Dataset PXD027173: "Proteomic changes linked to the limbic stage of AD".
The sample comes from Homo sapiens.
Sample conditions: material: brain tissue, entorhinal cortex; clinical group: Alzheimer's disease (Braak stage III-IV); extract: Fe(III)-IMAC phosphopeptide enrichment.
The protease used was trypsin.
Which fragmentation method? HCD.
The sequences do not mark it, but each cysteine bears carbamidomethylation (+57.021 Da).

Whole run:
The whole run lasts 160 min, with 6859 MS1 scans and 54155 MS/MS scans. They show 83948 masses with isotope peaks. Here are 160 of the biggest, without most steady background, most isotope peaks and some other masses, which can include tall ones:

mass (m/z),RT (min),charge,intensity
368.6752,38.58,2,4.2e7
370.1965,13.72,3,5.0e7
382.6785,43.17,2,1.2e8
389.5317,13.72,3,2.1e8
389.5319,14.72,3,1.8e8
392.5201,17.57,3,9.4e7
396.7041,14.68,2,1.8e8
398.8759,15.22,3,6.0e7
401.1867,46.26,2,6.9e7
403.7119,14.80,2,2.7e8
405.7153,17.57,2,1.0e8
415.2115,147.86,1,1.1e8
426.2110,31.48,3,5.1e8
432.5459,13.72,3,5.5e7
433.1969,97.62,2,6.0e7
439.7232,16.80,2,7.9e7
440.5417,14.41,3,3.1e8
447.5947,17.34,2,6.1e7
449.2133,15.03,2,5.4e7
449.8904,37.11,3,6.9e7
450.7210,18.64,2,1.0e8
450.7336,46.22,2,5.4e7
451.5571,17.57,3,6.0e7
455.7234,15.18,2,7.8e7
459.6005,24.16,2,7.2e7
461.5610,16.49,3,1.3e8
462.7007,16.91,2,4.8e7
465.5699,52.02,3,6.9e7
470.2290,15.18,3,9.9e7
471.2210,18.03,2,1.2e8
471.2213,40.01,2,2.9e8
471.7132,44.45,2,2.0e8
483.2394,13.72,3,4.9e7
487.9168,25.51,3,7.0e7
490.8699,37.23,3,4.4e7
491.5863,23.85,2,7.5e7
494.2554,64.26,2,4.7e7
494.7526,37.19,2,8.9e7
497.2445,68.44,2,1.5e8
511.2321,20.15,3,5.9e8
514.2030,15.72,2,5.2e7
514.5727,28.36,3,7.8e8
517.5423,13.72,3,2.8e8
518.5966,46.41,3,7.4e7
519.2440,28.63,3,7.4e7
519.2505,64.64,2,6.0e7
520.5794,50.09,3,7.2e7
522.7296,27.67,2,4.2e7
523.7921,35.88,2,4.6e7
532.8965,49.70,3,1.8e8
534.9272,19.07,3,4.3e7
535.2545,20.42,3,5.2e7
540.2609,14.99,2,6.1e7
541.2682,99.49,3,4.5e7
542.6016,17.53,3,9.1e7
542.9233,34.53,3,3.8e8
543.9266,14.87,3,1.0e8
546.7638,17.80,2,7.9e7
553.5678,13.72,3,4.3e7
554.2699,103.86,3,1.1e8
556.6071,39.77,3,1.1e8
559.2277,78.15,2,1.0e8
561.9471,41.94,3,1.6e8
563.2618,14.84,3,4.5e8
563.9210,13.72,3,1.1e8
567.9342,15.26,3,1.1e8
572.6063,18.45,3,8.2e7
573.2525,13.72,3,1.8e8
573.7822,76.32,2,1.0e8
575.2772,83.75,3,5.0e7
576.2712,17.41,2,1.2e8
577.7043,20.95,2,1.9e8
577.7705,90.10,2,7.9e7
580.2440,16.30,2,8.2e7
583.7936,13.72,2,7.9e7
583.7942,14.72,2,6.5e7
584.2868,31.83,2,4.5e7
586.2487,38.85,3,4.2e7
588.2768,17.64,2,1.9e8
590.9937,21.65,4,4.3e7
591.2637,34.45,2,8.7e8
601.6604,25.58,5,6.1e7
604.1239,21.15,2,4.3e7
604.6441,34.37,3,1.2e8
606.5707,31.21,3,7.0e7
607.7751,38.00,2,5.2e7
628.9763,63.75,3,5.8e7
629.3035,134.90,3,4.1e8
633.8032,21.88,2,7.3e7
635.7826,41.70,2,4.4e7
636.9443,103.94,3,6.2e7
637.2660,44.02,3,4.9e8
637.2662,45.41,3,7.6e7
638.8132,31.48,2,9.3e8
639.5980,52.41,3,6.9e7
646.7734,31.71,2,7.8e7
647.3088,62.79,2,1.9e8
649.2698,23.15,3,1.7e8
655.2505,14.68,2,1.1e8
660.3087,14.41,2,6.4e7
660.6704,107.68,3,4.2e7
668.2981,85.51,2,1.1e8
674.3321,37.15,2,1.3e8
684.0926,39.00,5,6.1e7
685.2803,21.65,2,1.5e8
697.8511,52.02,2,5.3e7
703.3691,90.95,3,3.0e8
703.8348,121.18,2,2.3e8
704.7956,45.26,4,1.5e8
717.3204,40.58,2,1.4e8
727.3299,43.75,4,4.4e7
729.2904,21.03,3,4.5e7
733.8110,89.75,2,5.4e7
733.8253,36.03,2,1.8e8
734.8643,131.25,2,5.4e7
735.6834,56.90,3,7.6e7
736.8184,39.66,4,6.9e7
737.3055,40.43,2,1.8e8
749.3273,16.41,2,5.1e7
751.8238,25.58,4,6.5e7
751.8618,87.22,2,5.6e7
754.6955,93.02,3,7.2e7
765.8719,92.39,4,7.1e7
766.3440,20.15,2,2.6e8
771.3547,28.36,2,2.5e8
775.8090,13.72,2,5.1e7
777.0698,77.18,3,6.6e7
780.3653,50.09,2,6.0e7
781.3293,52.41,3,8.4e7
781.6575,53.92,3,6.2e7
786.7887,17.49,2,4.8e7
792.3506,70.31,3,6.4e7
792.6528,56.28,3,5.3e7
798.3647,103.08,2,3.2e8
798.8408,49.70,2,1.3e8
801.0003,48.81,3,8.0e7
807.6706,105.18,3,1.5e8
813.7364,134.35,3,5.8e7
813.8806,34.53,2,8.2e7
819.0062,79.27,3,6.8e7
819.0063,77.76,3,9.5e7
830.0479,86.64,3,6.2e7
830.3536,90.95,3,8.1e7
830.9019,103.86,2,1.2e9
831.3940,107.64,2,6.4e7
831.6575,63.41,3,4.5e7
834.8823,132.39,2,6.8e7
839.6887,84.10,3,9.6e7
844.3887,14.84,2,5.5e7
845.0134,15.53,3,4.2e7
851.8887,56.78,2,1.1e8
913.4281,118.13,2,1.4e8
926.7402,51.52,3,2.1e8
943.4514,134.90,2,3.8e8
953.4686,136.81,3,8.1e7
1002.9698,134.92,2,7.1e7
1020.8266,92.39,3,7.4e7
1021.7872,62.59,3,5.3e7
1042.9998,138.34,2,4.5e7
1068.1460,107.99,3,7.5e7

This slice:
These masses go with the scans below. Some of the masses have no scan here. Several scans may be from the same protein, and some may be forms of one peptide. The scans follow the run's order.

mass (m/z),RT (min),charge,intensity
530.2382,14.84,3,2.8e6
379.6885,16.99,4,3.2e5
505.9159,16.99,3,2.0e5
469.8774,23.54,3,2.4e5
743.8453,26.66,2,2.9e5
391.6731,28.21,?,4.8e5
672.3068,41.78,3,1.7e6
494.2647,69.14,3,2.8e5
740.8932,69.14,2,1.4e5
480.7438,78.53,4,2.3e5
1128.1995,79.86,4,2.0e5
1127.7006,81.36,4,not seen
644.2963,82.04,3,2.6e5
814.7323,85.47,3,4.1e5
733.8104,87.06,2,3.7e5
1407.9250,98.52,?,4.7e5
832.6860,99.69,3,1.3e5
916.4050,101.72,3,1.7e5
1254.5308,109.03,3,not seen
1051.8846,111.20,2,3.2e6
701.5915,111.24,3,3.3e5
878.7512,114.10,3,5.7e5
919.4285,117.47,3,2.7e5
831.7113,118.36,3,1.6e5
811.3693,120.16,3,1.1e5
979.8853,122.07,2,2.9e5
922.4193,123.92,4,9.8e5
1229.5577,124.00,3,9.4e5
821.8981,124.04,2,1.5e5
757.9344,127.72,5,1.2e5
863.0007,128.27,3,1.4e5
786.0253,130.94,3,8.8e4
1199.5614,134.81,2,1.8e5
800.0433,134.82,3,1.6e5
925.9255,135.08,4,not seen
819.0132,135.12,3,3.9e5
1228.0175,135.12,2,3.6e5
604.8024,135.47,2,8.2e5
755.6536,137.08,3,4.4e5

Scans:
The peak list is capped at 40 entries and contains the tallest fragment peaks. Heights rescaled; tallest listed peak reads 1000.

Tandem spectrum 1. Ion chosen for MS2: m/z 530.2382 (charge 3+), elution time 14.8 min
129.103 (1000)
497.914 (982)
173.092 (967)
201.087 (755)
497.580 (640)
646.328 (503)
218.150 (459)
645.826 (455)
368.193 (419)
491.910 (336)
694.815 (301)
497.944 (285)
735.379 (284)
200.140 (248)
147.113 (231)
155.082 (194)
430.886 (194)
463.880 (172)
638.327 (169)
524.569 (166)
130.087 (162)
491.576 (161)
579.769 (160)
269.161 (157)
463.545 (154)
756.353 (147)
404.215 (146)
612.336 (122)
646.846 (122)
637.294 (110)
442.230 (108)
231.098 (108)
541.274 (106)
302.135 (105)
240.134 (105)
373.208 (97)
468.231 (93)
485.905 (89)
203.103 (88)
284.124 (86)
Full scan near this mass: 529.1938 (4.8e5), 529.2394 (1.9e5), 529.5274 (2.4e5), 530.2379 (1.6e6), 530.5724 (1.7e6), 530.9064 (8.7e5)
Fragment annotation: 147.113 y1, 218.150 y2, 404.215 y4, 541.274 y5, 638.327 y6, 735.379 y7, 368.193 y7++, 579.769 y10++, 694.815 y12++, 463.545 y12+++, 201.087 b2, 302.135 b3, 129.103 y1-H2O, 130.087 y1-NH3, 200.140 y2-H2O, 645.826 y12-H3PO4++, 284.124 b3-H2O, 756.353 b7-H3PO4, 637.294 b12-H3PO4++, 173.092 a2, 497.580 prec-H3PO4+++, 203.103 int(ET-CO), 231.098 int(ET), 463.880 y12+++ 13C, 497.914 prec-H3PO4+++ 13C, 646.328 y12-H3PO4++ 13C
Proposed sequence: AETEKQS(ph)PPHGEAK (99%)

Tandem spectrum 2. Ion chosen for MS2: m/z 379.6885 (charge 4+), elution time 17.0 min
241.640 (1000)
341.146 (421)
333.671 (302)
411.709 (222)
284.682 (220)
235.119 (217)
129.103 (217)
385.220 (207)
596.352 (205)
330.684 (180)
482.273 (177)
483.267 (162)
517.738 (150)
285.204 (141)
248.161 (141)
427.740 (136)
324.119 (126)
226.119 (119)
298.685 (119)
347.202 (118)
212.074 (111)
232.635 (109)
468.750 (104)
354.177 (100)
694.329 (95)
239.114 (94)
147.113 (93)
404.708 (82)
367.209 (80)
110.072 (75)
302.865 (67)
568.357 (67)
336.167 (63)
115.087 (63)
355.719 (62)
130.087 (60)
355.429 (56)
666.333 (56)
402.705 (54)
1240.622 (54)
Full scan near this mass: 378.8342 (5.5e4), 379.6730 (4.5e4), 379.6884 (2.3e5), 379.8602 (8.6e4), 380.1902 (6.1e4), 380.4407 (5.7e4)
Fragment annotation: 147.113 y1, 248.161 y2, 385.220 y3, 482.273 y4, 241.640 y4++, 411.709 y7++, 285.204 b2, 694.329 b5, 517.738 b8++, 129.103 y1-H2O, 130.087 y1-NH3, 367.209 y3-H2O, 232.635 y4-H2O++, 354.177 y6-H2O++, 402.705 y7-H2O++, 483.267 b4-H3PO4, 596.352 b5-H3PO4, 468.750 b8-H3PO4++, 666.333 a5, 226.119 int(PQ), 235.119 int(PH), 239.114 int(HT), 336.167 int(PHT), 341.146 int(PQD), 110.072 immonium H
Proposed sequence: RKS(ph)ELPQDPHTK (99%)

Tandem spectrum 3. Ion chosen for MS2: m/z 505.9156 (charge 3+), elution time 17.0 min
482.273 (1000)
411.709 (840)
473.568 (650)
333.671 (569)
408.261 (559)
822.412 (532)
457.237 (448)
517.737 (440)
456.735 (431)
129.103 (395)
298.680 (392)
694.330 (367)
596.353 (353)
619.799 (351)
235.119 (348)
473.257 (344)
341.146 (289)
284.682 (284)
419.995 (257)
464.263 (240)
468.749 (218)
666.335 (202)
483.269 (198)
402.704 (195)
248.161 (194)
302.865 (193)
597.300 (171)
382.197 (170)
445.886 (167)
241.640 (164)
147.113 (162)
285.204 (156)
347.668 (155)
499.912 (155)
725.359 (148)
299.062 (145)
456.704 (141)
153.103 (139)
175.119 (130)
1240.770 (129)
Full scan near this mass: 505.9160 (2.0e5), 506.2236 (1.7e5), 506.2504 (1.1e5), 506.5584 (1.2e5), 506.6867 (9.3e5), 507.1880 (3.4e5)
Same neutral mass as scan 2, in a different charge state and at about the same time. The peaks in common include scan 2's b2, b5, b8++, y1, y2, y4, y4++ and y7++.
Fragment annotation: 147.113 y1, 248.161 y2, 482.273 y4, 241.640 y4++, 597.300 y5, 725.359 y6, 822.412 y7, 411.709 y7++, 285.204 b2, 694.330 b5, 347.668 b5++, 517.737 b8++, 129.103 y1-H2O, 464.263 y4-H2O, 402.704 y7-H2O++, 483.269 b4-H3PO4, 596.353 b5-H3PO4, 298.680 b5-H3PO4++, 468.749 b8-H3PO4++, 666.335 a5, 473.257 prec-H3PO4+++, 499.912 prec-H2O+++, 235.119 int(PH), 341.146 int(PQD)
Proposed sequence: RKS(ph)ELPQDPHTK (99%)

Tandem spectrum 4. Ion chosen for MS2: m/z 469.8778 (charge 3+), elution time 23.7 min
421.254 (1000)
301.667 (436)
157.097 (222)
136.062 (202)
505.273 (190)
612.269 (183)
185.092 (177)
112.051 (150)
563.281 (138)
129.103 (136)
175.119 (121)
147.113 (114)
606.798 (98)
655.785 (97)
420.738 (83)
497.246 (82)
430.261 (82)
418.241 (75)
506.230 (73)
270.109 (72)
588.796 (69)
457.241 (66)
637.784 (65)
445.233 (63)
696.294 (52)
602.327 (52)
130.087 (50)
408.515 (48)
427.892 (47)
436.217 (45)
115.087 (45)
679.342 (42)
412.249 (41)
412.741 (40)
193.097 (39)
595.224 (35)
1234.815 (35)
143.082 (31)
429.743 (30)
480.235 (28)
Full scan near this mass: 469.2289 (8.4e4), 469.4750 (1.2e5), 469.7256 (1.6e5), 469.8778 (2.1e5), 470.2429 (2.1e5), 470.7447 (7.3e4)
Fragment annotation: 147.113 y1, 506.230 y8++, 612.269 y10++, 408.515 y10+++, 655.785 y11++, 185.092 b2, 129.103 y1-H2O, 130.087 y1-NH3, 457.241 y8-H3PO4++, 563.281 y10-H3PO4++, 606.798 y11-H3PO4++, 157.097 a2
Proposed sequence: PSPDERES(ph)PSVK (90%)

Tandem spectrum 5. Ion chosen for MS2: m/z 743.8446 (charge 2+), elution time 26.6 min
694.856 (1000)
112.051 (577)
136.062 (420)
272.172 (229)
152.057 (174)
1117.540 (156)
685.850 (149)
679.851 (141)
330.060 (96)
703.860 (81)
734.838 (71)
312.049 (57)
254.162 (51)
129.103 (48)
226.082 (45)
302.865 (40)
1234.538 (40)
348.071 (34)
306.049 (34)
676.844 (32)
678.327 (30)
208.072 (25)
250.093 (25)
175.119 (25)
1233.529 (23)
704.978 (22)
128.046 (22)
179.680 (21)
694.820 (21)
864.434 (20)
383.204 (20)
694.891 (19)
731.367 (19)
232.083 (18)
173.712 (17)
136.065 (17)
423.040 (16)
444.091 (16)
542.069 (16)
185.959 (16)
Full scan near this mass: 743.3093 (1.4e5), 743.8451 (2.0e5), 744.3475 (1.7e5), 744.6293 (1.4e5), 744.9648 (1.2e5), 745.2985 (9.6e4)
Fragment annotation: 175.119 y1, 272.172 y2, 1233.529 y12, 254.162 b2, 383.204 b3, 864.434 b9, 1117.540 b12-H3PO4, 694.856 prec-H3PO4++, 734.838 prec-H2O++
Proposed sequence: RPEGPGAQAPSS(ph)PR (80%); alternatively RPEGPGAQAPS(ph)SPR (10%)

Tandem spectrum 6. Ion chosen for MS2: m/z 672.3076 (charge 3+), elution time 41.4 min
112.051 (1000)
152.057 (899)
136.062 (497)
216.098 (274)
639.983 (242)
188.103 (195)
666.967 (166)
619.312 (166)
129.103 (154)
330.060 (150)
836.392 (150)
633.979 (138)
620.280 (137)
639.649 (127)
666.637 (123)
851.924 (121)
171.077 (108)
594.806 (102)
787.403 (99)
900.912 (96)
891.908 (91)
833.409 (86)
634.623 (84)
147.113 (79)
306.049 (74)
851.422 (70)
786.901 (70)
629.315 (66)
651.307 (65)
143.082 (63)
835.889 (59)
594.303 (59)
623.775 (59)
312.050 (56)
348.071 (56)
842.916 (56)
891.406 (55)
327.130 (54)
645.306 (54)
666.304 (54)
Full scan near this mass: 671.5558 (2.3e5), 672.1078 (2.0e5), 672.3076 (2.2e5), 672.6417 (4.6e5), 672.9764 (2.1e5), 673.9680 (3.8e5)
Fragment annotation: 147.113 y1, 619.312 y5, 833.409 y7, 594.303 y10++, 835.889 y14++, 216.098 b2, 129.103 y1-H2O, 786.901 y14-H3PO4++, 851.422 y15-H3PO4++, 891.406 y15-H2O++, 327.130 b3-H2O, 188.103 a2, 639.649 prec-H3PO4+++, 666.304 prec-H2O+++, 666.637 prec-NH3+++, 639.983 prec-H3PO4+++ 13C, 666.967 prec-NH3+++ 13C, 787.403 y14-H3PO4++ 13C, 851.924 y15-H3PO4++ 13C, 891.908 y15-H2O++ 13C
Proposed sequence: NTETSKS(ph)PEKDVPM(ox)VEK (70%); alternatively NTETS(ph)KSPEKDVPM(ox)VEK (10%); alternatively NTET(ph)SKSPEKDVPM(ox)VEK (5%)

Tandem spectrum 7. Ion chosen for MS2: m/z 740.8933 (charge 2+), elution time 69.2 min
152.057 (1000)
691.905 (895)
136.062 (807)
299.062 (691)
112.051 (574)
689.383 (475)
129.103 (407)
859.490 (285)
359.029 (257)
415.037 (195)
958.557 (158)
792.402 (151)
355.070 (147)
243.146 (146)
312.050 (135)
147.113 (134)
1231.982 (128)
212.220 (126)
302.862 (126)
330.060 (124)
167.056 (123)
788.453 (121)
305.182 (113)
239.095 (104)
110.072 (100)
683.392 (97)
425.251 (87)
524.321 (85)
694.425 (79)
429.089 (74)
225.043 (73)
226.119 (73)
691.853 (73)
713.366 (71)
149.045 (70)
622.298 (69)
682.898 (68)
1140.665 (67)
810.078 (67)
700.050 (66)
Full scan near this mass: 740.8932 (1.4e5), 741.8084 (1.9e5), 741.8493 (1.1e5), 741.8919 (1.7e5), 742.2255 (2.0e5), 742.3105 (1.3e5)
Fragment annotation: 147.113 y1, 305.182 y3, 689.383 y7, 788.453 y8, 859.490 y9, 958.557 y10, 243.146 b2, 622.298 b5, 792.402 b7, 129.103 y1-H2O, 1140.665 y12-H3PO4, 226.119 b2-NH3, 425.251 b4-H3PO4, 524.321 b5-H3PO4, 694.425 b7-H3PO4, 691.905 prec-H3PO4++
Proposed sequence: KNS(ph)LVAVPSTVSAK (99%)

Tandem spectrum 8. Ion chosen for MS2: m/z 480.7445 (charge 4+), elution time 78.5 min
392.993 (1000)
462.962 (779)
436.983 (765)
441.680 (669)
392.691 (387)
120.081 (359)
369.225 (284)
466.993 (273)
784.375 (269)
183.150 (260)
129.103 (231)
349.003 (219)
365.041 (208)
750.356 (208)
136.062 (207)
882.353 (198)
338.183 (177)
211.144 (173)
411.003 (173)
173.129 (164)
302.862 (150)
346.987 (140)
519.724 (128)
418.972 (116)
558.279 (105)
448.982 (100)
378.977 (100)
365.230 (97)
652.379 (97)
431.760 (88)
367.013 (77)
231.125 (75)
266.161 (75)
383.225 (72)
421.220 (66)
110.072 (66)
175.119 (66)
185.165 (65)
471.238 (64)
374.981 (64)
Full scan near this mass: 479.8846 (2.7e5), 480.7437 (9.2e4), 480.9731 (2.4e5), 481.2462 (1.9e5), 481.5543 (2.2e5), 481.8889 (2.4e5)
Fragment annotation: 175.119 y1, 338.183 y2, 882.353 y6, 441.680 y6++, 519.724 y8++, 266.161 b2, 365.230 b3, 421.220 y3-H3PO4, 558.279 y4-H3PO4, 784.375 y6-H3PO4, 392.691 y6-H3PO4++, 383.225 b7-H2O++, 110.072 immonium H, 120.081 immonium F
Proposed sequence: KHVLFGTVGVPEHT(ph)YR (99%)

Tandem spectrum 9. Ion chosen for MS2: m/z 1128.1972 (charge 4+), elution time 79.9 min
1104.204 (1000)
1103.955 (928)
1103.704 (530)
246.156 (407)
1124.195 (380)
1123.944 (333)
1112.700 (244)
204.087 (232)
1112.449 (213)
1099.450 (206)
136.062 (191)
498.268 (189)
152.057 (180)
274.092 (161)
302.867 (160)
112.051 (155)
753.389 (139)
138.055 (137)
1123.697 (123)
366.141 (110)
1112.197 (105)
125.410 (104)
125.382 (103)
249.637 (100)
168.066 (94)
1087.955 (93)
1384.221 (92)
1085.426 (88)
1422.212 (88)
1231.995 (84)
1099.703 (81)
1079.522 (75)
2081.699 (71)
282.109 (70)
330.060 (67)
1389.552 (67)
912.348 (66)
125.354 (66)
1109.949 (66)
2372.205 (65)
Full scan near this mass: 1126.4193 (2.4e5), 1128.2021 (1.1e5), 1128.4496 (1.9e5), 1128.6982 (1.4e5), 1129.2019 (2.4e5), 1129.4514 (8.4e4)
Fragment annotation: 498.268 y4, 249.637 y4++, 753.389 y7, 1123.697 prec-NH3++++, 1123.944 prec-NH3++++ 13C, 1124.195 prec-NH3++++ 13C2
Proposed sequence: RQQDAEIEDNT(ph)N(deam)GSPASEDTPEEEEEEEEEEEPASPPER as its M+1 isotope (20%); alternatively RQQDAEIEDNTNGS(ph)PASEDTPEEEEEEEEEEEPASPPER as its M+2 isotope (5%); alternatively other (75%)

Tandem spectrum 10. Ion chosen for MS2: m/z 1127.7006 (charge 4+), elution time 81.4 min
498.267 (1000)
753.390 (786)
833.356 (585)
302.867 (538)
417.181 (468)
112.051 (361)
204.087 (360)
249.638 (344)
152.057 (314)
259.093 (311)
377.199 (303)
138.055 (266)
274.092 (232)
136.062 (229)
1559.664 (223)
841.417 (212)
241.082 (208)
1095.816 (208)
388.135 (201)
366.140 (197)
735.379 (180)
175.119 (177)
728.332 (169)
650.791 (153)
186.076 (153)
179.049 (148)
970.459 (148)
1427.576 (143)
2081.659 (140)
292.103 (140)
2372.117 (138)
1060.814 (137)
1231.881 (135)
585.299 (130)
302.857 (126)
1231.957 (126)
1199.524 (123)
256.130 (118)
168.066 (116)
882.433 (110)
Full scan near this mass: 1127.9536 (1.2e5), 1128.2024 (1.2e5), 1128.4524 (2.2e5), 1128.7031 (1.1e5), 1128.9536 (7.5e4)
Fragment annotation: 175.119 y1, 498.267 y4, 249.638 y4++, 585.299 y5, 753.390 y7, 377.199 y7++, 882.433 y8, 728.332 b6, 841.417 b7, 970.459 b8, 1199.524 b10, 650.791 b11++, 735.379 y7-H2O, 256.130 int(PAS), 388.135 int(EEE)
Proposed sequence: RQQDAEIEDNTNGS(ph)PASEDTPEEEEEEEEEEEPASPPER (60%); alternatively RQQDAEIEDNTNGSPASEDT(ph)PEEEEEEEEEEEPASPPER (20%); alternatively RQQDAEIEDNTNGSPAS(ph)EDTPEEEEEEEEEEEPASPPER (10%)

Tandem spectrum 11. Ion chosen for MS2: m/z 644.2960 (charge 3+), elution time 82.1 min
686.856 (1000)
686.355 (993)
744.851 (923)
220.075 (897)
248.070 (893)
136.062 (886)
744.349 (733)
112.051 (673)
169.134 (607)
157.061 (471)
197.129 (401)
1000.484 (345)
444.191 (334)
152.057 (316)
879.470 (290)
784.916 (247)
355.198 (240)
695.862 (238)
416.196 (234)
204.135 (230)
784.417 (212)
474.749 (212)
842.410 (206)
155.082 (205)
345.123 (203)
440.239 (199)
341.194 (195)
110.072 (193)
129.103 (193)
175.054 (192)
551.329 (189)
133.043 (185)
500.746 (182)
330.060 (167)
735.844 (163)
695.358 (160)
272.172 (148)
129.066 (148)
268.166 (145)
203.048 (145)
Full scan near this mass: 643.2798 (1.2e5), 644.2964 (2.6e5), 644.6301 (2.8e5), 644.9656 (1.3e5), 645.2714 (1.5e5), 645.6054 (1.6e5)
Fragment annotation: 204.135 y2, 341.194 y3, 551.329 y5, 879.470 y9, 440.239 y9++, 744.349 y15++, 842.410 y17++, 248.070 b2, 345.123 b3, 444.191 b4, 129.103 y1-H2O, 474.749 y10-H3PO4++, 695.358 y15-H3PO4++, 133.043 a1, 220.075 a2, 416.196 a4, 268.166 int(PGL), 355.198 int(PGLS), 110.072 immonium H, 695.862 y15-H3PO4++ 13C, 744.851 y15++ 13C
Proposed sequence: CSPVPGLSSS(ph)PSGSPLHGK (80%); alternatively other (20%)

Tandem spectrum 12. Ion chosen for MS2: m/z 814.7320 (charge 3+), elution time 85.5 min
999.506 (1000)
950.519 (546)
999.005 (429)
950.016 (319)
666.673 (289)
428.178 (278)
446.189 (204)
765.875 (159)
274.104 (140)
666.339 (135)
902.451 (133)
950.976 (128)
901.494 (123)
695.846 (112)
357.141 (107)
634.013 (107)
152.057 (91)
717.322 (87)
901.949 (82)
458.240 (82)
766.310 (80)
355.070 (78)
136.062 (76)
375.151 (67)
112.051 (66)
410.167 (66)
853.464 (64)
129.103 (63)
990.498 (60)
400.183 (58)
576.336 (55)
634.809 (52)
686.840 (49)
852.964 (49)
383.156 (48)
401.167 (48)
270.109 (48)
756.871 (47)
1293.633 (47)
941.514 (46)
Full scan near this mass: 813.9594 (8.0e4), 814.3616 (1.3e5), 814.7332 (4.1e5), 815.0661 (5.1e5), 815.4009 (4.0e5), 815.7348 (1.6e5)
Fragment annotation: 576.336 y5, 901.494 y8, 901.949 y16++, 999.005 y18++, 274.104 b3, 375.151 b4, 446.189 b5, 129.103 y1-H2O, 852.964 y16-H3PO4++, 950.016 y18-H3PO4++, 990.498 y18-NH3++, 357.141 b4-H2O, 428.178 b5-H2O, 853.464 y16-H3PO4++ 13C, 902.451 y16++ 13C, 950.519 y18-H3PO4++ 13C, 999.506 y18++ 13C
Proposed sequence: SGETAPPPPS(ph)PVSEKPLDTISQK (60%); alternatively SGETAPPPPSPVS(ph)EKPLDTISQK (30%)

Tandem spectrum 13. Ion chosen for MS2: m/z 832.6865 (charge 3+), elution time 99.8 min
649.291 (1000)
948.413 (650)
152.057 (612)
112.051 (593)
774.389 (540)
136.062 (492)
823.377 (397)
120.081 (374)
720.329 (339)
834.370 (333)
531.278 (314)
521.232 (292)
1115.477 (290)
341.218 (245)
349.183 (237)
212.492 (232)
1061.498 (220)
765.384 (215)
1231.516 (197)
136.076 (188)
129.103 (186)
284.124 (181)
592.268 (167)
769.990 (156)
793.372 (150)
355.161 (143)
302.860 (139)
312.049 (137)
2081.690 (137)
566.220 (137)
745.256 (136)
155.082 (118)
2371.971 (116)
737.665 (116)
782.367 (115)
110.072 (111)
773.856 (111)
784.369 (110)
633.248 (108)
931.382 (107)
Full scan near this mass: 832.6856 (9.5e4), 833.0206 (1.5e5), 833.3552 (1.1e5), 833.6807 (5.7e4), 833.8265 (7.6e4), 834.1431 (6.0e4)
Fragment annotation: 349.183 y3, 521.232 y5, 592.268 y6, 649.291 y7, 720.329 y8, 834.370 y9, 948.413 y10, 1061.498 y11, 931.382 y10-NH3, 566.220 b6-NH3, 284.124 int(PGE), 355.161 int(PEQ), 120.081 immonium F
Proposed sequence: GNPGEQSPS(ph)PEQFINNAGAGDSSR (55%); alternatively GNPGEQS(ph)PSPEQFINNAGAGDSSR (35%)

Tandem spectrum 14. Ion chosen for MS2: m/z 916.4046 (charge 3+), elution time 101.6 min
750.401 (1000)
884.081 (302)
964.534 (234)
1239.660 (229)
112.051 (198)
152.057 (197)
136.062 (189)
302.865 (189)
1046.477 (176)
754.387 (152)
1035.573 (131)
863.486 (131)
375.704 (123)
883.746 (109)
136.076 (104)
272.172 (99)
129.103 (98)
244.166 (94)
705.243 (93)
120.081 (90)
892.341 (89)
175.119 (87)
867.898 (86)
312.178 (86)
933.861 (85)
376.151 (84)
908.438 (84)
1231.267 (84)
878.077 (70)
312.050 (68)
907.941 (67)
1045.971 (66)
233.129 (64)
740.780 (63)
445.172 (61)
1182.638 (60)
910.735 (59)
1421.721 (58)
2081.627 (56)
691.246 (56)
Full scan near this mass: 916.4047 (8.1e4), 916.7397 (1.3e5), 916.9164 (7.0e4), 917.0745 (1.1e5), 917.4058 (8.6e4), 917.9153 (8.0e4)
Fragment annotation: 175.119 y1, 312.178 y2, 750.401 y6, 375.704 y6++, 863.486 y7, 964.534 y8, 1035.573 y9, 1182.638 y10, 1239.660 y11, 376.151 b3, 705.243 b11++, 892.341 b15++, 445.172 b4-H3PO4, 933.861 b16-H2O++, 233.129 a2, 883.746 prec-H3PO4+++, 910.735 prec-NH3+++, 120.081 immonium F, 136.076 immonium Y, 884.081 prec-H3PO4+++ 13C
Proposed sequence: PYDS(ph)SEDDKEYVGFATLPNQVHR (45%); alternatively PYDSS(ph)EDDKEYVGFATLPNQVHR (25%); alternatively PYDSSEDDKEY(ph)VGFATLPNQVHR (25%)

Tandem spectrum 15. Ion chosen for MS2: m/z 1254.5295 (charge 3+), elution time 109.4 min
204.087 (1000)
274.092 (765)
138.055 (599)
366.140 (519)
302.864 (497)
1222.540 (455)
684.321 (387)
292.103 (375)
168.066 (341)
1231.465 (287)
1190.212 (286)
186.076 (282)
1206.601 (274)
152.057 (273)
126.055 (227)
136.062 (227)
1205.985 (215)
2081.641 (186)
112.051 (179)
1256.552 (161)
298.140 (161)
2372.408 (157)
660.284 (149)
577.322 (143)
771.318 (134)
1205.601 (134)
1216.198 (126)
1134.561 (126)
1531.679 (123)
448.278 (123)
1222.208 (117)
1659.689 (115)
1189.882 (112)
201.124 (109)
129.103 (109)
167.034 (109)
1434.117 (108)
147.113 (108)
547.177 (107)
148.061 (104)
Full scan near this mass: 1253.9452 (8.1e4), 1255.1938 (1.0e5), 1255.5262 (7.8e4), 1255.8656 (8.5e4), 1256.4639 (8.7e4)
Fragment annotation: 147.113 y1, 448.278 y4, 577.322 y5, 1134.561 y11, 1205.601 y12, 1659.689 y31++, 201.124 b2, 660.284 b6, 129.103 y1-H2O, 771.318 b7-H2O
Proposed sequence: SLQDDTEPENGSDISSAENEQT(ph)EADQATAAETLSK (15%); alternatively SLQDDTEPENGS(ph)DISSAENEQTEADQATAAETLSK (15%); alternatively SLQDDTEPENGSDIS(ph)SAENEQTEADQATAAETLSK (15%); alternatively SLQDDTEPENGSDISS(ph)AENEQTEADQATAAETLSK (10%); alternatively other (45%)

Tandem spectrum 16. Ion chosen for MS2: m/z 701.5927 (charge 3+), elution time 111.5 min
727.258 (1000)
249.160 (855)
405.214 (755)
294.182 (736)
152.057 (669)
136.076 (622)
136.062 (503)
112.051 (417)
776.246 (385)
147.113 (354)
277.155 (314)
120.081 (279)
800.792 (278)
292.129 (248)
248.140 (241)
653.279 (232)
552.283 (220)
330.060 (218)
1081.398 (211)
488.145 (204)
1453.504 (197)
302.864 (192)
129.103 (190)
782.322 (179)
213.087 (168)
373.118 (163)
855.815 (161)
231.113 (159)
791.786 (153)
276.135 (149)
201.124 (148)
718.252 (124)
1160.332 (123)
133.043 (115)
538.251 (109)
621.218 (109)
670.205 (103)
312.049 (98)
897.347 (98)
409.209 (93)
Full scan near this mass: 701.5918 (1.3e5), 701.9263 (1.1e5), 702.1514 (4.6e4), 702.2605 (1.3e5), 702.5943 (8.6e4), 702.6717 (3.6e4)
Fragment annotation: 147.113 y1, 294.182 y2, 409.209 y3, 538.251 y4, 653.279 y5, 782.322 y6, 897.347 y7, 670.205 y10++, 776.246 y12++, 277.155 b2, 405.214 b3, 552.283 b4, 129.103 y1-H2O, 1081.398 y9-H3PO4, 621.218 y10-H3PO4++, 1453.504 y12-H3PO4, 727.258 y12-H3PO4++, 800.792 y13-H3PO4++, 249.160 a2, 213.087 int(PD), 248.140 int(QF-CO), 276.135 int(QF), 292.129 int(YQ), 373.118 int(PDC), 488.145 int(PDCD), 120.081 immonium F, 133.043 immonium C(cam), 136.076 immonium Y
Proposed sequence: IYQFPDCDS(ph)DEDEDFK (99%)

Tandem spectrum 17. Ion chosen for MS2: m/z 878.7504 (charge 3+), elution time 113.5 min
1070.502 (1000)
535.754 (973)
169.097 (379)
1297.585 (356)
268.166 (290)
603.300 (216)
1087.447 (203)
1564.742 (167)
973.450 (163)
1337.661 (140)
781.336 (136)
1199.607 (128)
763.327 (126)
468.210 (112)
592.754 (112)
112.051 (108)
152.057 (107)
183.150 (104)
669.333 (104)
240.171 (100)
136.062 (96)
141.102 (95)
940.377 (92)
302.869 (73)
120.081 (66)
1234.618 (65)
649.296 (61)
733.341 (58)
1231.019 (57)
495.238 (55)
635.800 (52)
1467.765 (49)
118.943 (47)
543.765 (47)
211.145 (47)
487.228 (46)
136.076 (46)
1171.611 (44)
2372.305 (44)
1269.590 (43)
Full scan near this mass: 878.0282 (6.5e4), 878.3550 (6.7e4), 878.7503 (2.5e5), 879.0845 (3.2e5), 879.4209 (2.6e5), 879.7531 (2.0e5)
Fragment annotation: 603.300 y5, 973.450 y9, 487.228 y9++, 1070.502 y10, 535.754 y10++, 1337.661 y13, 669.333 y13++, 940.377 b8, 1087.447 b9, 592.754 b10++, 1297.585 b11, 649.296 b11++, 733.341 b13++, 1564.742 b14, 495.238 b9-H3PO4++, 543.765 b10-H3PO4++, 1199.607 b11-H3PO4, 1269.590 a11, 141.102 int(PA-CO), 169.097 int(PA), 183.150 int(PI-CO), 211.145 int(PI), 268.166 int(PAV), 468.210 int(PPGTD), 120.081 immonium F
Proposed sequence: LTRES(ph)GTDFPIPAVPPGTDPETEK (45%); alternatively LT(ph)RESGTDFPIPAVPPGTDPETEK (20%); alternatively LTRESGT(ph)DFPIPAVPPGTDPETEK (20%)

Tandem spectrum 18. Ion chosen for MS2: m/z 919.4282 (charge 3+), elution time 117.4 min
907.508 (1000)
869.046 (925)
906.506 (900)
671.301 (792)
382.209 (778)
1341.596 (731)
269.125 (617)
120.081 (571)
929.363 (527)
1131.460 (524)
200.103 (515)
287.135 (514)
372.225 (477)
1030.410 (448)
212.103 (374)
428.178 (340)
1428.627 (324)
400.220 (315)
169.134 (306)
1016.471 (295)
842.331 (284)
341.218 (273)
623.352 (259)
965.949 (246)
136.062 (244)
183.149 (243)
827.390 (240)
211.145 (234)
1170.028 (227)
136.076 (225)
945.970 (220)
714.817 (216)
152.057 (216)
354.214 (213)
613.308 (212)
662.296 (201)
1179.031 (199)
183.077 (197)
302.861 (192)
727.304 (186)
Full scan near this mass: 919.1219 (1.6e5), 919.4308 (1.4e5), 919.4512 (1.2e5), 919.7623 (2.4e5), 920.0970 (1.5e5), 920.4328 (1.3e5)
Fragment annotation: 372.225 y3, 727.304 y6, 842.331 y7, 929.363 y8, 1030.410 y9, 1131.460 y10, 1341.596 y12, 671.301 y12++, 1428.627 y13, 714.817 y13++, 1179.031 y22++, 200.103 b2, 287.135 b3, 400.220 b4, 827.390 b8, 354.214 y3-H2O, 662.296 y12-H2O++, 1170.028 y22-H2O++, 183.077 b2-NH3, 269.125 b3-H2O, 382.209 b4-H2O, 183.149 int(LP-CO), 211.145 int(LP), 428.178 int(PSDQ), 120.081 immonium F
Proposed sequence: AQSLPSDQPVGTFSPLTTSDTSS(ph)PQK (75%); alternatively AQSLPSDQPVGTFSPLTTSDTS(ph)SPQK (10%); alternatively other (15%)

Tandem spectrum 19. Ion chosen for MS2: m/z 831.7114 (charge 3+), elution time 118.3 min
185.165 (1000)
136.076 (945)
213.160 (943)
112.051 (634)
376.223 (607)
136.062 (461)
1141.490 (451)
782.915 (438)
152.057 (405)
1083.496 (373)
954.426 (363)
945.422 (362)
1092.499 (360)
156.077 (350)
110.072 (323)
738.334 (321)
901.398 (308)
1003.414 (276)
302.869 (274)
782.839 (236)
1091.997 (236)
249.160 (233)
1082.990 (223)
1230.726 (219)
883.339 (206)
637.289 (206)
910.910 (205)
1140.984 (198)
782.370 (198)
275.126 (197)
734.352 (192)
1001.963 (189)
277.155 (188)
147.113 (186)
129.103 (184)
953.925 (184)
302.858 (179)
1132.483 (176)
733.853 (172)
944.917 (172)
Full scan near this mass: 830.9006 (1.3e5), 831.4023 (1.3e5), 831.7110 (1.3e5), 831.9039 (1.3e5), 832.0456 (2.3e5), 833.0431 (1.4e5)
Fragment annotation: 156.077 y1, 637.289 y5, 738.334 y6, 901.398 y7, 1140.984 y19++, 213.160 b2, 376.223 b3, 275.126 y2-H2O, 953.925 y17-H3PO4++, 1132.483 y19-NH3++, 1091.997 b19-H2O++, 185.165 a2, 249.160 int(LY-CO), 277.155 int(LY), 110.072 immonium H, 136.076 immonium Y, 954.426 y17-H3PO4++ 13C, 1092.499 b19-H2O++ 13C, 1141.490 y19++ 13C
Proposed sequence: VLYLSAFTSKDEGT(ph)YTCALHH (40%); alternatively VLYLSAFTS(ph)KDEGTYTCALHH (25%); alternatively VLYLS(ph)AFTSKDEGTYTCALHH (15%); alternatively VLYLSAFT(ph)SKDEGTYTCALHH (10%)

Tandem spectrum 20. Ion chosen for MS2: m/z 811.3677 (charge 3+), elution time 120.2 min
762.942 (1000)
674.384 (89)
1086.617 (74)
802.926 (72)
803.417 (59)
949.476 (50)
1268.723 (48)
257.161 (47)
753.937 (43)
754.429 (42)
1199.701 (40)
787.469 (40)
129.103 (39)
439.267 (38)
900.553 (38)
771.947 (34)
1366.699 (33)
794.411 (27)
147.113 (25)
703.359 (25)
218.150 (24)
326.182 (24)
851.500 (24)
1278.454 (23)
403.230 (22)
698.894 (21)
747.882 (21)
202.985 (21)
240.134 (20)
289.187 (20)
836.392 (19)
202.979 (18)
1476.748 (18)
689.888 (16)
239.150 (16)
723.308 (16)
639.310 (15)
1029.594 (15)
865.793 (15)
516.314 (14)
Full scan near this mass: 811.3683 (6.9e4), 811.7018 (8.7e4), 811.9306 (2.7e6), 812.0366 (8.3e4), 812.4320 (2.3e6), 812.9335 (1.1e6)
Fragment annotation: 674.384 y6, 1278.454 b11
Proposed sequence: HSSLPTES(ph)DEDIAPAQQVDIVT (20%); alternatively HSSLPT(ph)ESDEDIAPAQQVDIVT (10%); alternatively PYECSECGKSFAESSSLTKHK (5%); alternatively HSS(ph)LPTESDEDIAPAQQVDIVT (5%); alternatively other (60%)

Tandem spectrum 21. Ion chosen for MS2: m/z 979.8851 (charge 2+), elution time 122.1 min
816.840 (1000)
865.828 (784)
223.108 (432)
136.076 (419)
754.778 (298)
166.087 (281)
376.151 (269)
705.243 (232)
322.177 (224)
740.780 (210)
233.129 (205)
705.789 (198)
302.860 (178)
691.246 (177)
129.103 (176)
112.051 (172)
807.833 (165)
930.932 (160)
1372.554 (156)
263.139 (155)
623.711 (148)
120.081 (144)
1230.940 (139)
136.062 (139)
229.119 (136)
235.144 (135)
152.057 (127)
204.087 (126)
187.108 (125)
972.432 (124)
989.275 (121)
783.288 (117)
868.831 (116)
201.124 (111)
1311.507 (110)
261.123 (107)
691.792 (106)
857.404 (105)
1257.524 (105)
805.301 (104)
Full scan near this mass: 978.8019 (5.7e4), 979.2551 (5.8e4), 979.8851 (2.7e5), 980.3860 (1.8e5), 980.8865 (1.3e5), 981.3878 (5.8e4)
Fragment annotation: 166.087 y1, 223.108 y2, 322.177 y3, 857.404 y7, 972.432 y8, 865.828 y14++, 229.119 b2, 868.831 b14++, 1257.524 y11-H3PO4, 1372.554 y12-H3PO4, 816.840 y14-H3PO4++, 201.124 a2, 233.129 int(PY-CO), 235.144 int(YV-CO), 261.123 int(PY), 263.139 int(YV), 376.151 int(DPY), 120.081 immonium F, 136.076 immonium Y
Proposed sequence: LDPYDS(ph)SEDDKEYVGF (60%); alternatively LDPYDSS(ph)EDDKEYVGF (40%)

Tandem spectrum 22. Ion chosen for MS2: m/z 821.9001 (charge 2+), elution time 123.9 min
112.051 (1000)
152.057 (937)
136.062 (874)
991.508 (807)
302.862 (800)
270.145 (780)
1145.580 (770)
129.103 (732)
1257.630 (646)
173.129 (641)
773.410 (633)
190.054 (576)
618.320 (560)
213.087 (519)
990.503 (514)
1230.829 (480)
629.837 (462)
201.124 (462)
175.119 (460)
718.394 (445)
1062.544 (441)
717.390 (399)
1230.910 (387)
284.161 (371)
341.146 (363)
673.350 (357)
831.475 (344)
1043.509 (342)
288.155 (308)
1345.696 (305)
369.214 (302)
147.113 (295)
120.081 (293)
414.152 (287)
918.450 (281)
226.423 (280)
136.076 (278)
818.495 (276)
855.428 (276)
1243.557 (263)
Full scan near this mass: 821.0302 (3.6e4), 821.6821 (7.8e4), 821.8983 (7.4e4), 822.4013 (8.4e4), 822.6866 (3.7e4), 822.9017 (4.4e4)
Fragment annotation: 175.119 y1, 618.320 y5, 717.390 y6, 990.503 y8, 201.124 b2, 288.155 b3, 270.145 b3-H2O, 173.129 a2
Proposed sequence: VTSLT(ph)ACLVDQSLR (85%); alternatively VTS(ph)LTACLVDQSLR (10%)

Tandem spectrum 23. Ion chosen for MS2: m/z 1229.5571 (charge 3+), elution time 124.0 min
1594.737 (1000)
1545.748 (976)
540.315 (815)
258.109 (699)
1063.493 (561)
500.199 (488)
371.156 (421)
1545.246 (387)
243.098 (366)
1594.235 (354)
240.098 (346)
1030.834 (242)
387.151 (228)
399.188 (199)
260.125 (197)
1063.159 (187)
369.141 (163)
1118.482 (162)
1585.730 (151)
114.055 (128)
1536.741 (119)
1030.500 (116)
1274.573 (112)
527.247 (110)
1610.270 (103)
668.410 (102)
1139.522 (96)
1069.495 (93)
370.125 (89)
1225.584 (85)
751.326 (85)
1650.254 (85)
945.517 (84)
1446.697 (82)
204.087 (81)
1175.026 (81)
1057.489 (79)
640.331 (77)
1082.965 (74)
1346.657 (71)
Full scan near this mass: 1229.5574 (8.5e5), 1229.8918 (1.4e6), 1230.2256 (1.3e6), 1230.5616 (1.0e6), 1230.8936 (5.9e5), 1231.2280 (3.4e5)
Fragment annotation: 540.315 y5, 668.410 y6, 945.517 y8, 1082.965 y18++, 1118.482 y19++, 1175.026 y20++, 1274.573 y22++, 1594.235 y28++, 114.055 b1, 243.098 b2, 371.156 b3, 500.199 b4, 1139.522 b10, 1069.495 y19-H3PO4++, 1225.584 y22-H3PO4++, 1545.246 y28-H3PO4++, 1585.730 y28-NH3++, 1650.254 y29-NH3++, 751.326 b7-H2O, 240.098 int(EQ-H2O), 258.109 int(EQ), 369.141 int(EQE-H2O), 387.151 int(EQE), 399.188 int(EPTA), 527.247 int(PTAEQ), 640.331 int(PTAEQL), 1545.748 y28-H3PO4++ 13C, 1594.737 y28++ 13C
Proposed sequence: (ac)-AEQEPTAEQLAQIAAENEEDEHS(ph)VNYKPPAQK (90%)

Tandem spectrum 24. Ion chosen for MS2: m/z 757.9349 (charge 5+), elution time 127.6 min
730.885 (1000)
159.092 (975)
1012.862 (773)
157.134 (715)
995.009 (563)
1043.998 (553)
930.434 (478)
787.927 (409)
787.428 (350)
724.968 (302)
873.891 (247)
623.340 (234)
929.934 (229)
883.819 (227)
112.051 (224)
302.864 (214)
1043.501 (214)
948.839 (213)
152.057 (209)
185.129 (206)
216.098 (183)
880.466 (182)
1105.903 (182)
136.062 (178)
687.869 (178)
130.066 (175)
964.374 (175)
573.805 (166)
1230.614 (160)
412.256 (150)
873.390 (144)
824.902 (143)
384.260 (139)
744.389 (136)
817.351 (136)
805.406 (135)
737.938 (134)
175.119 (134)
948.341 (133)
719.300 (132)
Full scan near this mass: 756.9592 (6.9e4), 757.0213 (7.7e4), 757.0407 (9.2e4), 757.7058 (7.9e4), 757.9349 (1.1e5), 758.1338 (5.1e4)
Fragment annotation: 175.119 y1, 805.406 y7, 573.805 y10++, 623.340 y11++, 730.885 y13++, 787.428 y14++, 880.466 y15++, 883.819 b16++, 948.341 b17++, 1012.862 b18++, 1105.903 b19++, 737.938 prec-H3PO4^5, 157.134 int(LA-CO), 185.129 int(LA), 216.098 int(SQ), 159.092 immonium W, 787.927 y14++ 13C, 948.839 b17++ 13C
Proposed sequence: HGSY(ph)DSLASDHSGQEDEEWLSQVEIVTHTGPHR as its M+2 isotope (50%); alternatively HGS(ph)YDSLASDHSGQEDEEWLSQVEIVTHTGPHR as its M+2 isotope (15%); alternatively HGSYDS(ph)LASDHSGQEDEEWLSQVEIVTHTGPHR as its M+2 isotope (15%); alternatively other (20%)

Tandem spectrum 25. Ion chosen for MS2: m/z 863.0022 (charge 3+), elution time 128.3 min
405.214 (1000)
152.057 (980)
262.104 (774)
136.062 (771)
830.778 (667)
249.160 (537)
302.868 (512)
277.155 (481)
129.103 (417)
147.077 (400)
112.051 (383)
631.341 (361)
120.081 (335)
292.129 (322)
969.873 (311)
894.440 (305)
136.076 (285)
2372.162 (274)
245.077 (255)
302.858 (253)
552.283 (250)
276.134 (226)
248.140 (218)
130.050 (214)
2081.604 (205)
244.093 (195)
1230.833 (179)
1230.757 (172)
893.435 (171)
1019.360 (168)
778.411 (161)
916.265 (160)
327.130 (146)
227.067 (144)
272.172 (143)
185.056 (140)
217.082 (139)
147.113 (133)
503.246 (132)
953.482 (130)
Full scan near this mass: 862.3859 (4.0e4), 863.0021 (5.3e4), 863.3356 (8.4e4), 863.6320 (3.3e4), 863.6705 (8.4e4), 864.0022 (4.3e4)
Compared with scan 16, this peptide measures about 484.23 Da heavier. Recurring here: scan 16's b2, b3 and b4. Moved by the same mass: that scan's y1 to 631.341 (y5 here), y2 to 778.411 (y6 here), y3 to 893.435 (y7 here).
Fragment annotation: 147.077 y1, 262.104 y2, 503.246 y4, 631.341 y5, 778.411 y6, 893.435 y7, 277.155 b2, 405.214 b3, 552.283 b4, 130.050 y1-NH3, 244.093 y2-H2O, 245.077 y2-NH3, 249.160 a2, 248.140 int(QF-CO), 276.134 int(QF), 292.129 int(YQ), 120.081 immonium F, 136.076 immonium Y
Proposed sequence: IYQFPDCDS(ph)DEDEDFKLQDQ (90%)

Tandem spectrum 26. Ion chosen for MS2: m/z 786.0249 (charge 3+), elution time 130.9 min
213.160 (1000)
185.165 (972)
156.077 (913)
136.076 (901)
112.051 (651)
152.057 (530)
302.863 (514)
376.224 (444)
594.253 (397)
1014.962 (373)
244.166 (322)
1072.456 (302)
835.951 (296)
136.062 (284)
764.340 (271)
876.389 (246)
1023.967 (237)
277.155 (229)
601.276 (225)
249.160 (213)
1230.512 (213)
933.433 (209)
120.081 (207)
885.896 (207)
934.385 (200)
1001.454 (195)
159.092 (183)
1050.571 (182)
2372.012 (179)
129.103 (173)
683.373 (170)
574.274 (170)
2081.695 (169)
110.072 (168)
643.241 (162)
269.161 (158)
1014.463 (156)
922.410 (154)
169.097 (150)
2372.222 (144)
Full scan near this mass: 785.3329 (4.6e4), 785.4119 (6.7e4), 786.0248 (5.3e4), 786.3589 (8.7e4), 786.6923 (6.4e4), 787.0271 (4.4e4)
Fragment annotation: 156.077 y1, 269.161 y2, 601.276 y5, 764.340 y6, 922.410 y8, 934.385 y16++, 1072.456 y18++, 213.160 b2, 376.224 b3, 185.165 a2, 249.160 int(LY-CO), 277.155 int(LY), 110.072 immonium H, 120.081 immonium F, 136.076 immonium Y
Proposed sequence: VLYLSAFTS(ph)KDEGTYTCALH (50%); alternatively VLYLS(ph)AFTSKDEGTYTCALH (20%); alternatively VLYLSAFT(ph)SKDEGTYTCALH (15%)

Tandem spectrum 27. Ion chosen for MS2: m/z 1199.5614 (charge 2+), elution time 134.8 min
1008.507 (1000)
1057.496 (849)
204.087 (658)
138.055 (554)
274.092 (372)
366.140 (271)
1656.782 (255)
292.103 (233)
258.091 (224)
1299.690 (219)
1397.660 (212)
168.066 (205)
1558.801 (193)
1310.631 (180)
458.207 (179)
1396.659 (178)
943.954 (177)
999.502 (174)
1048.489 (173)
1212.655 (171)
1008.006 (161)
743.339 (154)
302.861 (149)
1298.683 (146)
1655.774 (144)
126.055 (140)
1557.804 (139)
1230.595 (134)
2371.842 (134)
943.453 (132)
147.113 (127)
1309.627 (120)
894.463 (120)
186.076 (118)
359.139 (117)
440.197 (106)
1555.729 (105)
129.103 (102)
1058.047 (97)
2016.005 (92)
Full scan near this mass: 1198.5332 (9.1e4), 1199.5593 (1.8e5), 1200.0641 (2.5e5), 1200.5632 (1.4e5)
Fragment annotation: 147.113 y1, 1309.627 y11, 1396.659 y12, 1655.774 y15, 743.339 b7, 129.103 y1-H2O, 1298.683 y12-H3PO4, 1557.804 y15-H3PO4, 1008.006 y19-H3PO4++, 1299.690 y12-H3PO4 13C, 1310.631 y11 13C, 1397.660 y12 13C, 1558.801 y15-H3PO4 13C, 1656.782 y15 13C
Proposed sequence: GEVPCTVTSASPLEEATLS(ph)ELK (45%); alternatively GEVPCTVTSASPLEEAT(ph)LSELK (10%); alternatively other (45%)

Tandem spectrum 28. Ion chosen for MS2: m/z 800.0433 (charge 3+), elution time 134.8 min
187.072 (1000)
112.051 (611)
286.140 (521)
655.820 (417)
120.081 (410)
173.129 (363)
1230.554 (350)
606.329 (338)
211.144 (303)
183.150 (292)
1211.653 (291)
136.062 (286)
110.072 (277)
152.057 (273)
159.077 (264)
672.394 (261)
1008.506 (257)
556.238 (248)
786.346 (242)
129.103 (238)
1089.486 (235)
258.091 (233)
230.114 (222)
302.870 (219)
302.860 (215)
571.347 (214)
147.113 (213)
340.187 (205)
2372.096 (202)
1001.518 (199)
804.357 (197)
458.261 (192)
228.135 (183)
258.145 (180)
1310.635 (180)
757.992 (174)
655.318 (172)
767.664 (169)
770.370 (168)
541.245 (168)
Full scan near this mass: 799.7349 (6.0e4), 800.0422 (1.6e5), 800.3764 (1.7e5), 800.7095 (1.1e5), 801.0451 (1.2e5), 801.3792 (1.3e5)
Fragment annotation: 147.113 y1, 556.238 y4, 770.370 y6, 655.318 y11++, 187.072 b2, 286.140 b3, 1089.486 b11, 129.103 y1-H2O, 458.261 y4-H3PO4, 571.347 y5-H3PO4, 672.394 y6-H3PO4, 1001.518 y9-H3PO4, 541.245 y9-H2O++, 1211.653 y11-H3PO4, 606.329 y11-H3PO4++, 159.077 a2, 258.145 a3, 183.150 int(PL-CO), 211.144 int(PL), 258.091 int(PC), 340.187 int(PLE)
Proposed sequence: GEVPCTVTSASPLEEATLS(ph)ELK (90%)

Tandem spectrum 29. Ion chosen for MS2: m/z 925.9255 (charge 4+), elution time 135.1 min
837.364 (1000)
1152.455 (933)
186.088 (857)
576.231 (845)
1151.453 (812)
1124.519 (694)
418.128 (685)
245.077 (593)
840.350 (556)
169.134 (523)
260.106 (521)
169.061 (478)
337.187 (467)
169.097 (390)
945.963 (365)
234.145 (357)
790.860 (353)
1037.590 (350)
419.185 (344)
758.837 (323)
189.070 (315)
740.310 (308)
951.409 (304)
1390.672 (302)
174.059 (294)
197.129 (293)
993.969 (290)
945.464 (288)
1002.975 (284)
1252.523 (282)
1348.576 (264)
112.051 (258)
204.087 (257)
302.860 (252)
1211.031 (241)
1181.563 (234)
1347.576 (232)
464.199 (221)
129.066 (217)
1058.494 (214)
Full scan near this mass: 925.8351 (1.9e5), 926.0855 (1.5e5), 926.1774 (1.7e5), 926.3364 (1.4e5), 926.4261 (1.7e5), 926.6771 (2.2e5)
Fragment annotation: 1151.453 y10, 576.231 y10++, 1347.576 y12, 1152.455 y10 13C, 1348.576 y12 13C
Proposed sequence: KAEDLDFWLSTT(ph)PPPAPAPAPAPVPSTDECEDAK (25%); alternatively KAEDLDFWLS(ph)TTPPPAPAPAPAPVPSTDECEDAK (25%); alternatively KAEDLDFWLST(ph)TPPPAPAPAPAPVPSTDECEDAK (10%); alternatively other (40%)

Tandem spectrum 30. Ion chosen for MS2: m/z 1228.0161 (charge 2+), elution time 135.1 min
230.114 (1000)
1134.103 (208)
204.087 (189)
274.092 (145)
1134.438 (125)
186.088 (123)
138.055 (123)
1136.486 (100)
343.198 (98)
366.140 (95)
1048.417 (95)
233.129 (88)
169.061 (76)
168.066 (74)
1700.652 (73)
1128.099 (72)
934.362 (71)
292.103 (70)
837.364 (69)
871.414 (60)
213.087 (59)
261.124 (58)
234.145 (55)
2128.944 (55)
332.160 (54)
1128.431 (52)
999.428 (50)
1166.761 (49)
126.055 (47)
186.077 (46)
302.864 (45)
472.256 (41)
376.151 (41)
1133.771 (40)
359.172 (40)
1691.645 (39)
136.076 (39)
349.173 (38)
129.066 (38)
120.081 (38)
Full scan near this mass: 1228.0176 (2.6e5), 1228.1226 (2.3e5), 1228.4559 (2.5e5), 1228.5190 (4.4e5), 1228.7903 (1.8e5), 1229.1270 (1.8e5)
Fragment annotation: 230.114 y2, 343.198 y3, 213.087 y2-NH3, 2128.944 y19-H3PO4, 1048.417 b18-NH3++, 366.140 int(AT(ph)L), 376.151 int(DPY), 120.081 immonium F, 136.076 immonium Y
Proposed sequence: LDPYDSSEDDKEYVGFAT(ph)LPN (25%); alternatively LDPYDSS(ph)EDDKEYVGFATLPN (15%); alternatively LDPYDS(ph)SEDDKEYVGFATLPN (15%); alternatively other (45%)

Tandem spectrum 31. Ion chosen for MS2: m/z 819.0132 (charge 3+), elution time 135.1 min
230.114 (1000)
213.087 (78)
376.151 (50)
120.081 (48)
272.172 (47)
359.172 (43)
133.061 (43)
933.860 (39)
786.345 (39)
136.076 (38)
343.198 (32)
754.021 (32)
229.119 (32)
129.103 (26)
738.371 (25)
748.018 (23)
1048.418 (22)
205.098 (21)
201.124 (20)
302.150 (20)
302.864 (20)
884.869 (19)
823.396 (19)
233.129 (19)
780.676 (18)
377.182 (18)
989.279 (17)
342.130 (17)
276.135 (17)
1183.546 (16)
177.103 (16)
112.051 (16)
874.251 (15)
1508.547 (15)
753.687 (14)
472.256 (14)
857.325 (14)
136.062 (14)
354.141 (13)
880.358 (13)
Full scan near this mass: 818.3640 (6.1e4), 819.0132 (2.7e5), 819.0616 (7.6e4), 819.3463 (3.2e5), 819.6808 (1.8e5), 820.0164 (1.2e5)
Fragment annotation: 133.061 y1, 230.114 y2, 343.198 y3, 229.119 b2, 213.087 y2-NH3, 1048.418 b18-NH3++, 201.124 a2, 786.345 prec-H3PO4+++, 177.103 int(GF-CO), 205.098 int(GF), 276.135 int(GFA), 376.151 int(DPY), 377.182 int(GFAT), 120.081 immonium F, 136.076 immonium Y
Proposed sequence: LDPYDS(ph)SEDDKEYVGFATLPN (15%); alternatively LDPYDSS(ph)EDDKEYVGFATLPN (15%); alternatively LDPYDSSEDDKEYVGFAT(ph)LPN (10%); alternatively LDPY(ph)DSSEDDKEYVGFATLPN (10%); alternatively other (50%)

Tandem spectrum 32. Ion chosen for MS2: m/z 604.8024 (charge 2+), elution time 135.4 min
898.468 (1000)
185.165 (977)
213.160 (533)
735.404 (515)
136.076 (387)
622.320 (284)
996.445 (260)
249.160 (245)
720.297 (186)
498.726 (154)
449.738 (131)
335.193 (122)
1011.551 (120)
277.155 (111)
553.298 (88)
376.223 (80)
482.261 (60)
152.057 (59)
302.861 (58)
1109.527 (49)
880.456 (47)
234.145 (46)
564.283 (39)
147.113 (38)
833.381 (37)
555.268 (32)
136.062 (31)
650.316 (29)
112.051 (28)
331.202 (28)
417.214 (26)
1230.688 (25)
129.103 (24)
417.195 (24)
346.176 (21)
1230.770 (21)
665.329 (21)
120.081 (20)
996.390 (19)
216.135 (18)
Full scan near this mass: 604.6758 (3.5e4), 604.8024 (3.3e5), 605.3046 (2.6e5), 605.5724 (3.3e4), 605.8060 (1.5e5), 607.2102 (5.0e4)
Fragment annotation: 147.113 y1, 234.145 y2, 335.193 y3, 482.261 y4, 553.298 y5, 277.155 y5++, 720.297 y6, 833.381 y7, 417.195 y7++, 996.445 y8, 498.726 y8++, 1109.527 y9, 555.268 y9++, 213.160 b2, 376.223 b3, 129.103 y1-H2O, 216.135 y2-H2O, 622.320 y6-H3PO4, 735.404 y7-H3PO4, 898.468 y8-H3PO4, 449.738 y8-H3PO4++, 1011.551 y9-H3PO4, 185.165 a2, 120.081 immonium F, 136.076 immonium Y
Proposed sequence: VLYLS(ph)AFTSK (99%)

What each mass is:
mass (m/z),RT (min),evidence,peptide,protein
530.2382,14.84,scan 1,AETEKQS(ph)PPHGEAK,ARFGEF1
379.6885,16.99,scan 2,RKS(ph)ELPQDPHTK,PPP2R5C (or a close relative)
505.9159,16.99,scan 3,RKS(ph)ELPQDPHTK,PPP2R5C (or a close relative)
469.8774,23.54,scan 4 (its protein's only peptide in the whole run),PSPDERES(ph)PSVK,MEF2C (rests on one peptide)
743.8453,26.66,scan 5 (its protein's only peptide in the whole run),RPEGPGAQAPSS(ph)PR (site uncertain),TXLNA (rests on one peptide)
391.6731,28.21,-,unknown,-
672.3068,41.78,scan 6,NTETSKS(ph)PEKDVPM(ox)VEK (site uncertain),AP3D1 (or a close relative)
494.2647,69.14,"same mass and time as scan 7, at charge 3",KNS(ph)LVAVPSTVSAK,PPP2R5C
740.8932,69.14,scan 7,KNS(ph)LVAVPSTVSAK,PPP2R5C
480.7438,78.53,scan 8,KHVLFGTVGVPEHT(ph)YR,THY1
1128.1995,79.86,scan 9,RQQDAEIEDNT(ph)N(deam)GSPASEDTPEEEEEEEEEEEPASPPER as its M+1 isotope (only a guess),"NGEF, if the peptide is right"
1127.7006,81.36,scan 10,RQQDAEIEDNTNGS(ph)PASEDTPEEEEEEEEEEEPASPPER (site uncertain),NGEF
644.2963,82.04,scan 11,CSPVPGLSSS(ph)PSGSPLHGK (uncertain),"BCAS3, if the peptide is right"
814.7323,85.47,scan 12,SGETAPPPPS(ph)PVSEKPLDTISQK (site uncertain),ARFGEF1
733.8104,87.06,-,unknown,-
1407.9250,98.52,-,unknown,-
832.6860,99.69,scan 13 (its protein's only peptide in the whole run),GNPGEQSPS(ph)PEQFINNAGAGDSSR (site uncertain),CEP41 (rests on one peptide)
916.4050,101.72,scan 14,PYDS(ph)SEDDKEYVGFATLPNQVHR (site uncertain),SEPTIN4
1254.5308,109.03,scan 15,SLQDDTEPENGSDISSAENEQT(ph)EADQATAAETLSK (only a guess),"ARFGEF1, if the peptide is right"
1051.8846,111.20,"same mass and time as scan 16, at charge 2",IYQFPDCDS(ph)DEDEDFK,SEPTIN4
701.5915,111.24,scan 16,IYQFPDCDS(ph)DEDEDFK,SEPTIN4
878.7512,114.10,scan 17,LTRES(ph)GTDFPIPAVPPGTDPETEK (site uncertain),SEPTIN4
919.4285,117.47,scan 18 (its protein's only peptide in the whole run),AQSLPSDQPVGTFSPLTTSDTSS(ph)PQK (site uncertain),PAK6 (rests on one peptide)
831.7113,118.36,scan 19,VLYLSAFTSKDEGT(ph)YTCALHH (site uncertain),THY1
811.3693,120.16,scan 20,HSSLPTES(ph)DEDIAPAQQVDIVT (only a guess),"AP3D1 (or a close relative), if the peptide is right"
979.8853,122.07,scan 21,LDPYDS(ph)SEDDKEYVGF (site uncertain),SEPTIN4
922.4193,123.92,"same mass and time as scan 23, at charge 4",(ac)-AEQEPTAEQLAQIAAENEEDEHS(ph)VNYKPPAQK,ARHGDIA
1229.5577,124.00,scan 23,(ac)-AEQEPTAEQLAQIAAENEEDEHS(ph)VNYKPPAQK,ARHGDIA
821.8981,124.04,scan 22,VTSLT(ph)ACLVDQSLR (site uncertain),THY1
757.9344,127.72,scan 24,HGSY(ph)DSLASDHSGQEDEEWLSQVEIVTHTGPHR as its M+2 isotope (site uncertain),BCAS3
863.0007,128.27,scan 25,IYQFPDCDS(ph)DEDEDFKLQDQ,SEPTIN4
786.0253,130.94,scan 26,VLYLSAFTS(ph)KDEGTYTCALH (site uncertain),THY1
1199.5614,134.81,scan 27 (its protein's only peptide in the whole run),GEVPCTVTSASPLEEATLS(ph)ELK (only a guess),"ATP5PO, if the peptide is right (rests on one peptide)"
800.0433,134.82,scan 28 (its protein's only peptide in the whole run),GEVPCTVTSASPLEEATLS(ph)ELK,ATP5PO (rests on one peptide)
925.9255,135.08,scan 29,KAEDLDFWLSTT(ph)PPPAPAPAPAPVPSTDECEDAK (only a guess),"AP3D1, if the peptide is right"
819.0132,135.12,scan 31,LDPYDS(ph)SEDDKEYVGFATLPN (only a guess),"SEPTIN4, if the peptide is right"
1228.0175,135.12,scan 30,LDPYDSSEDDKEYVGFAT(ph)LPN (only a guess),"SEPTIN4, if the peptide is right"
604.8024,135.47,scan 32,VLYLS(ph)AFTSK,THY1
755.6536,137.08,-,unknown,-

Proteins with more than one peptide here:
- Scans 1 and 12: 2 peptides of Brefeldin A-inhibited guanine nucleotide-exchange protein 1 (ARFGEF1, Q9Y6D6). These scans cover residues 46-59 and 1546-1568 of its 1849 residues. Scan 15 may belong here too.
- Scans 2, 3 and 7: 2 peptides of Isoform 4 of Serine/threonine-protein phosphatase 2A 56 kDa regulatory subunit gamma isoform (PPP2R5C, Q13362-4). These scans cover residues 37-50 and 511-522 of its 540 residues. 1 of the peptides could also come from a close relative.
- Scans 8, 19, 22, 26 and 32: 5 peptides of Thy-1 membrane glycoprotein (THY1, P04216). These scans cover residues 22-35, 60-75 and 88-108 of its 161 residues.
- Scans 14, 16, 17, 21 and 25: 5 peptides of Septin-4 (SEPTIN4, O43236). These scans cover residues 112-136, 317-336 and 428-451 of its 478 residues. Scans 30 and 31 may belong here too.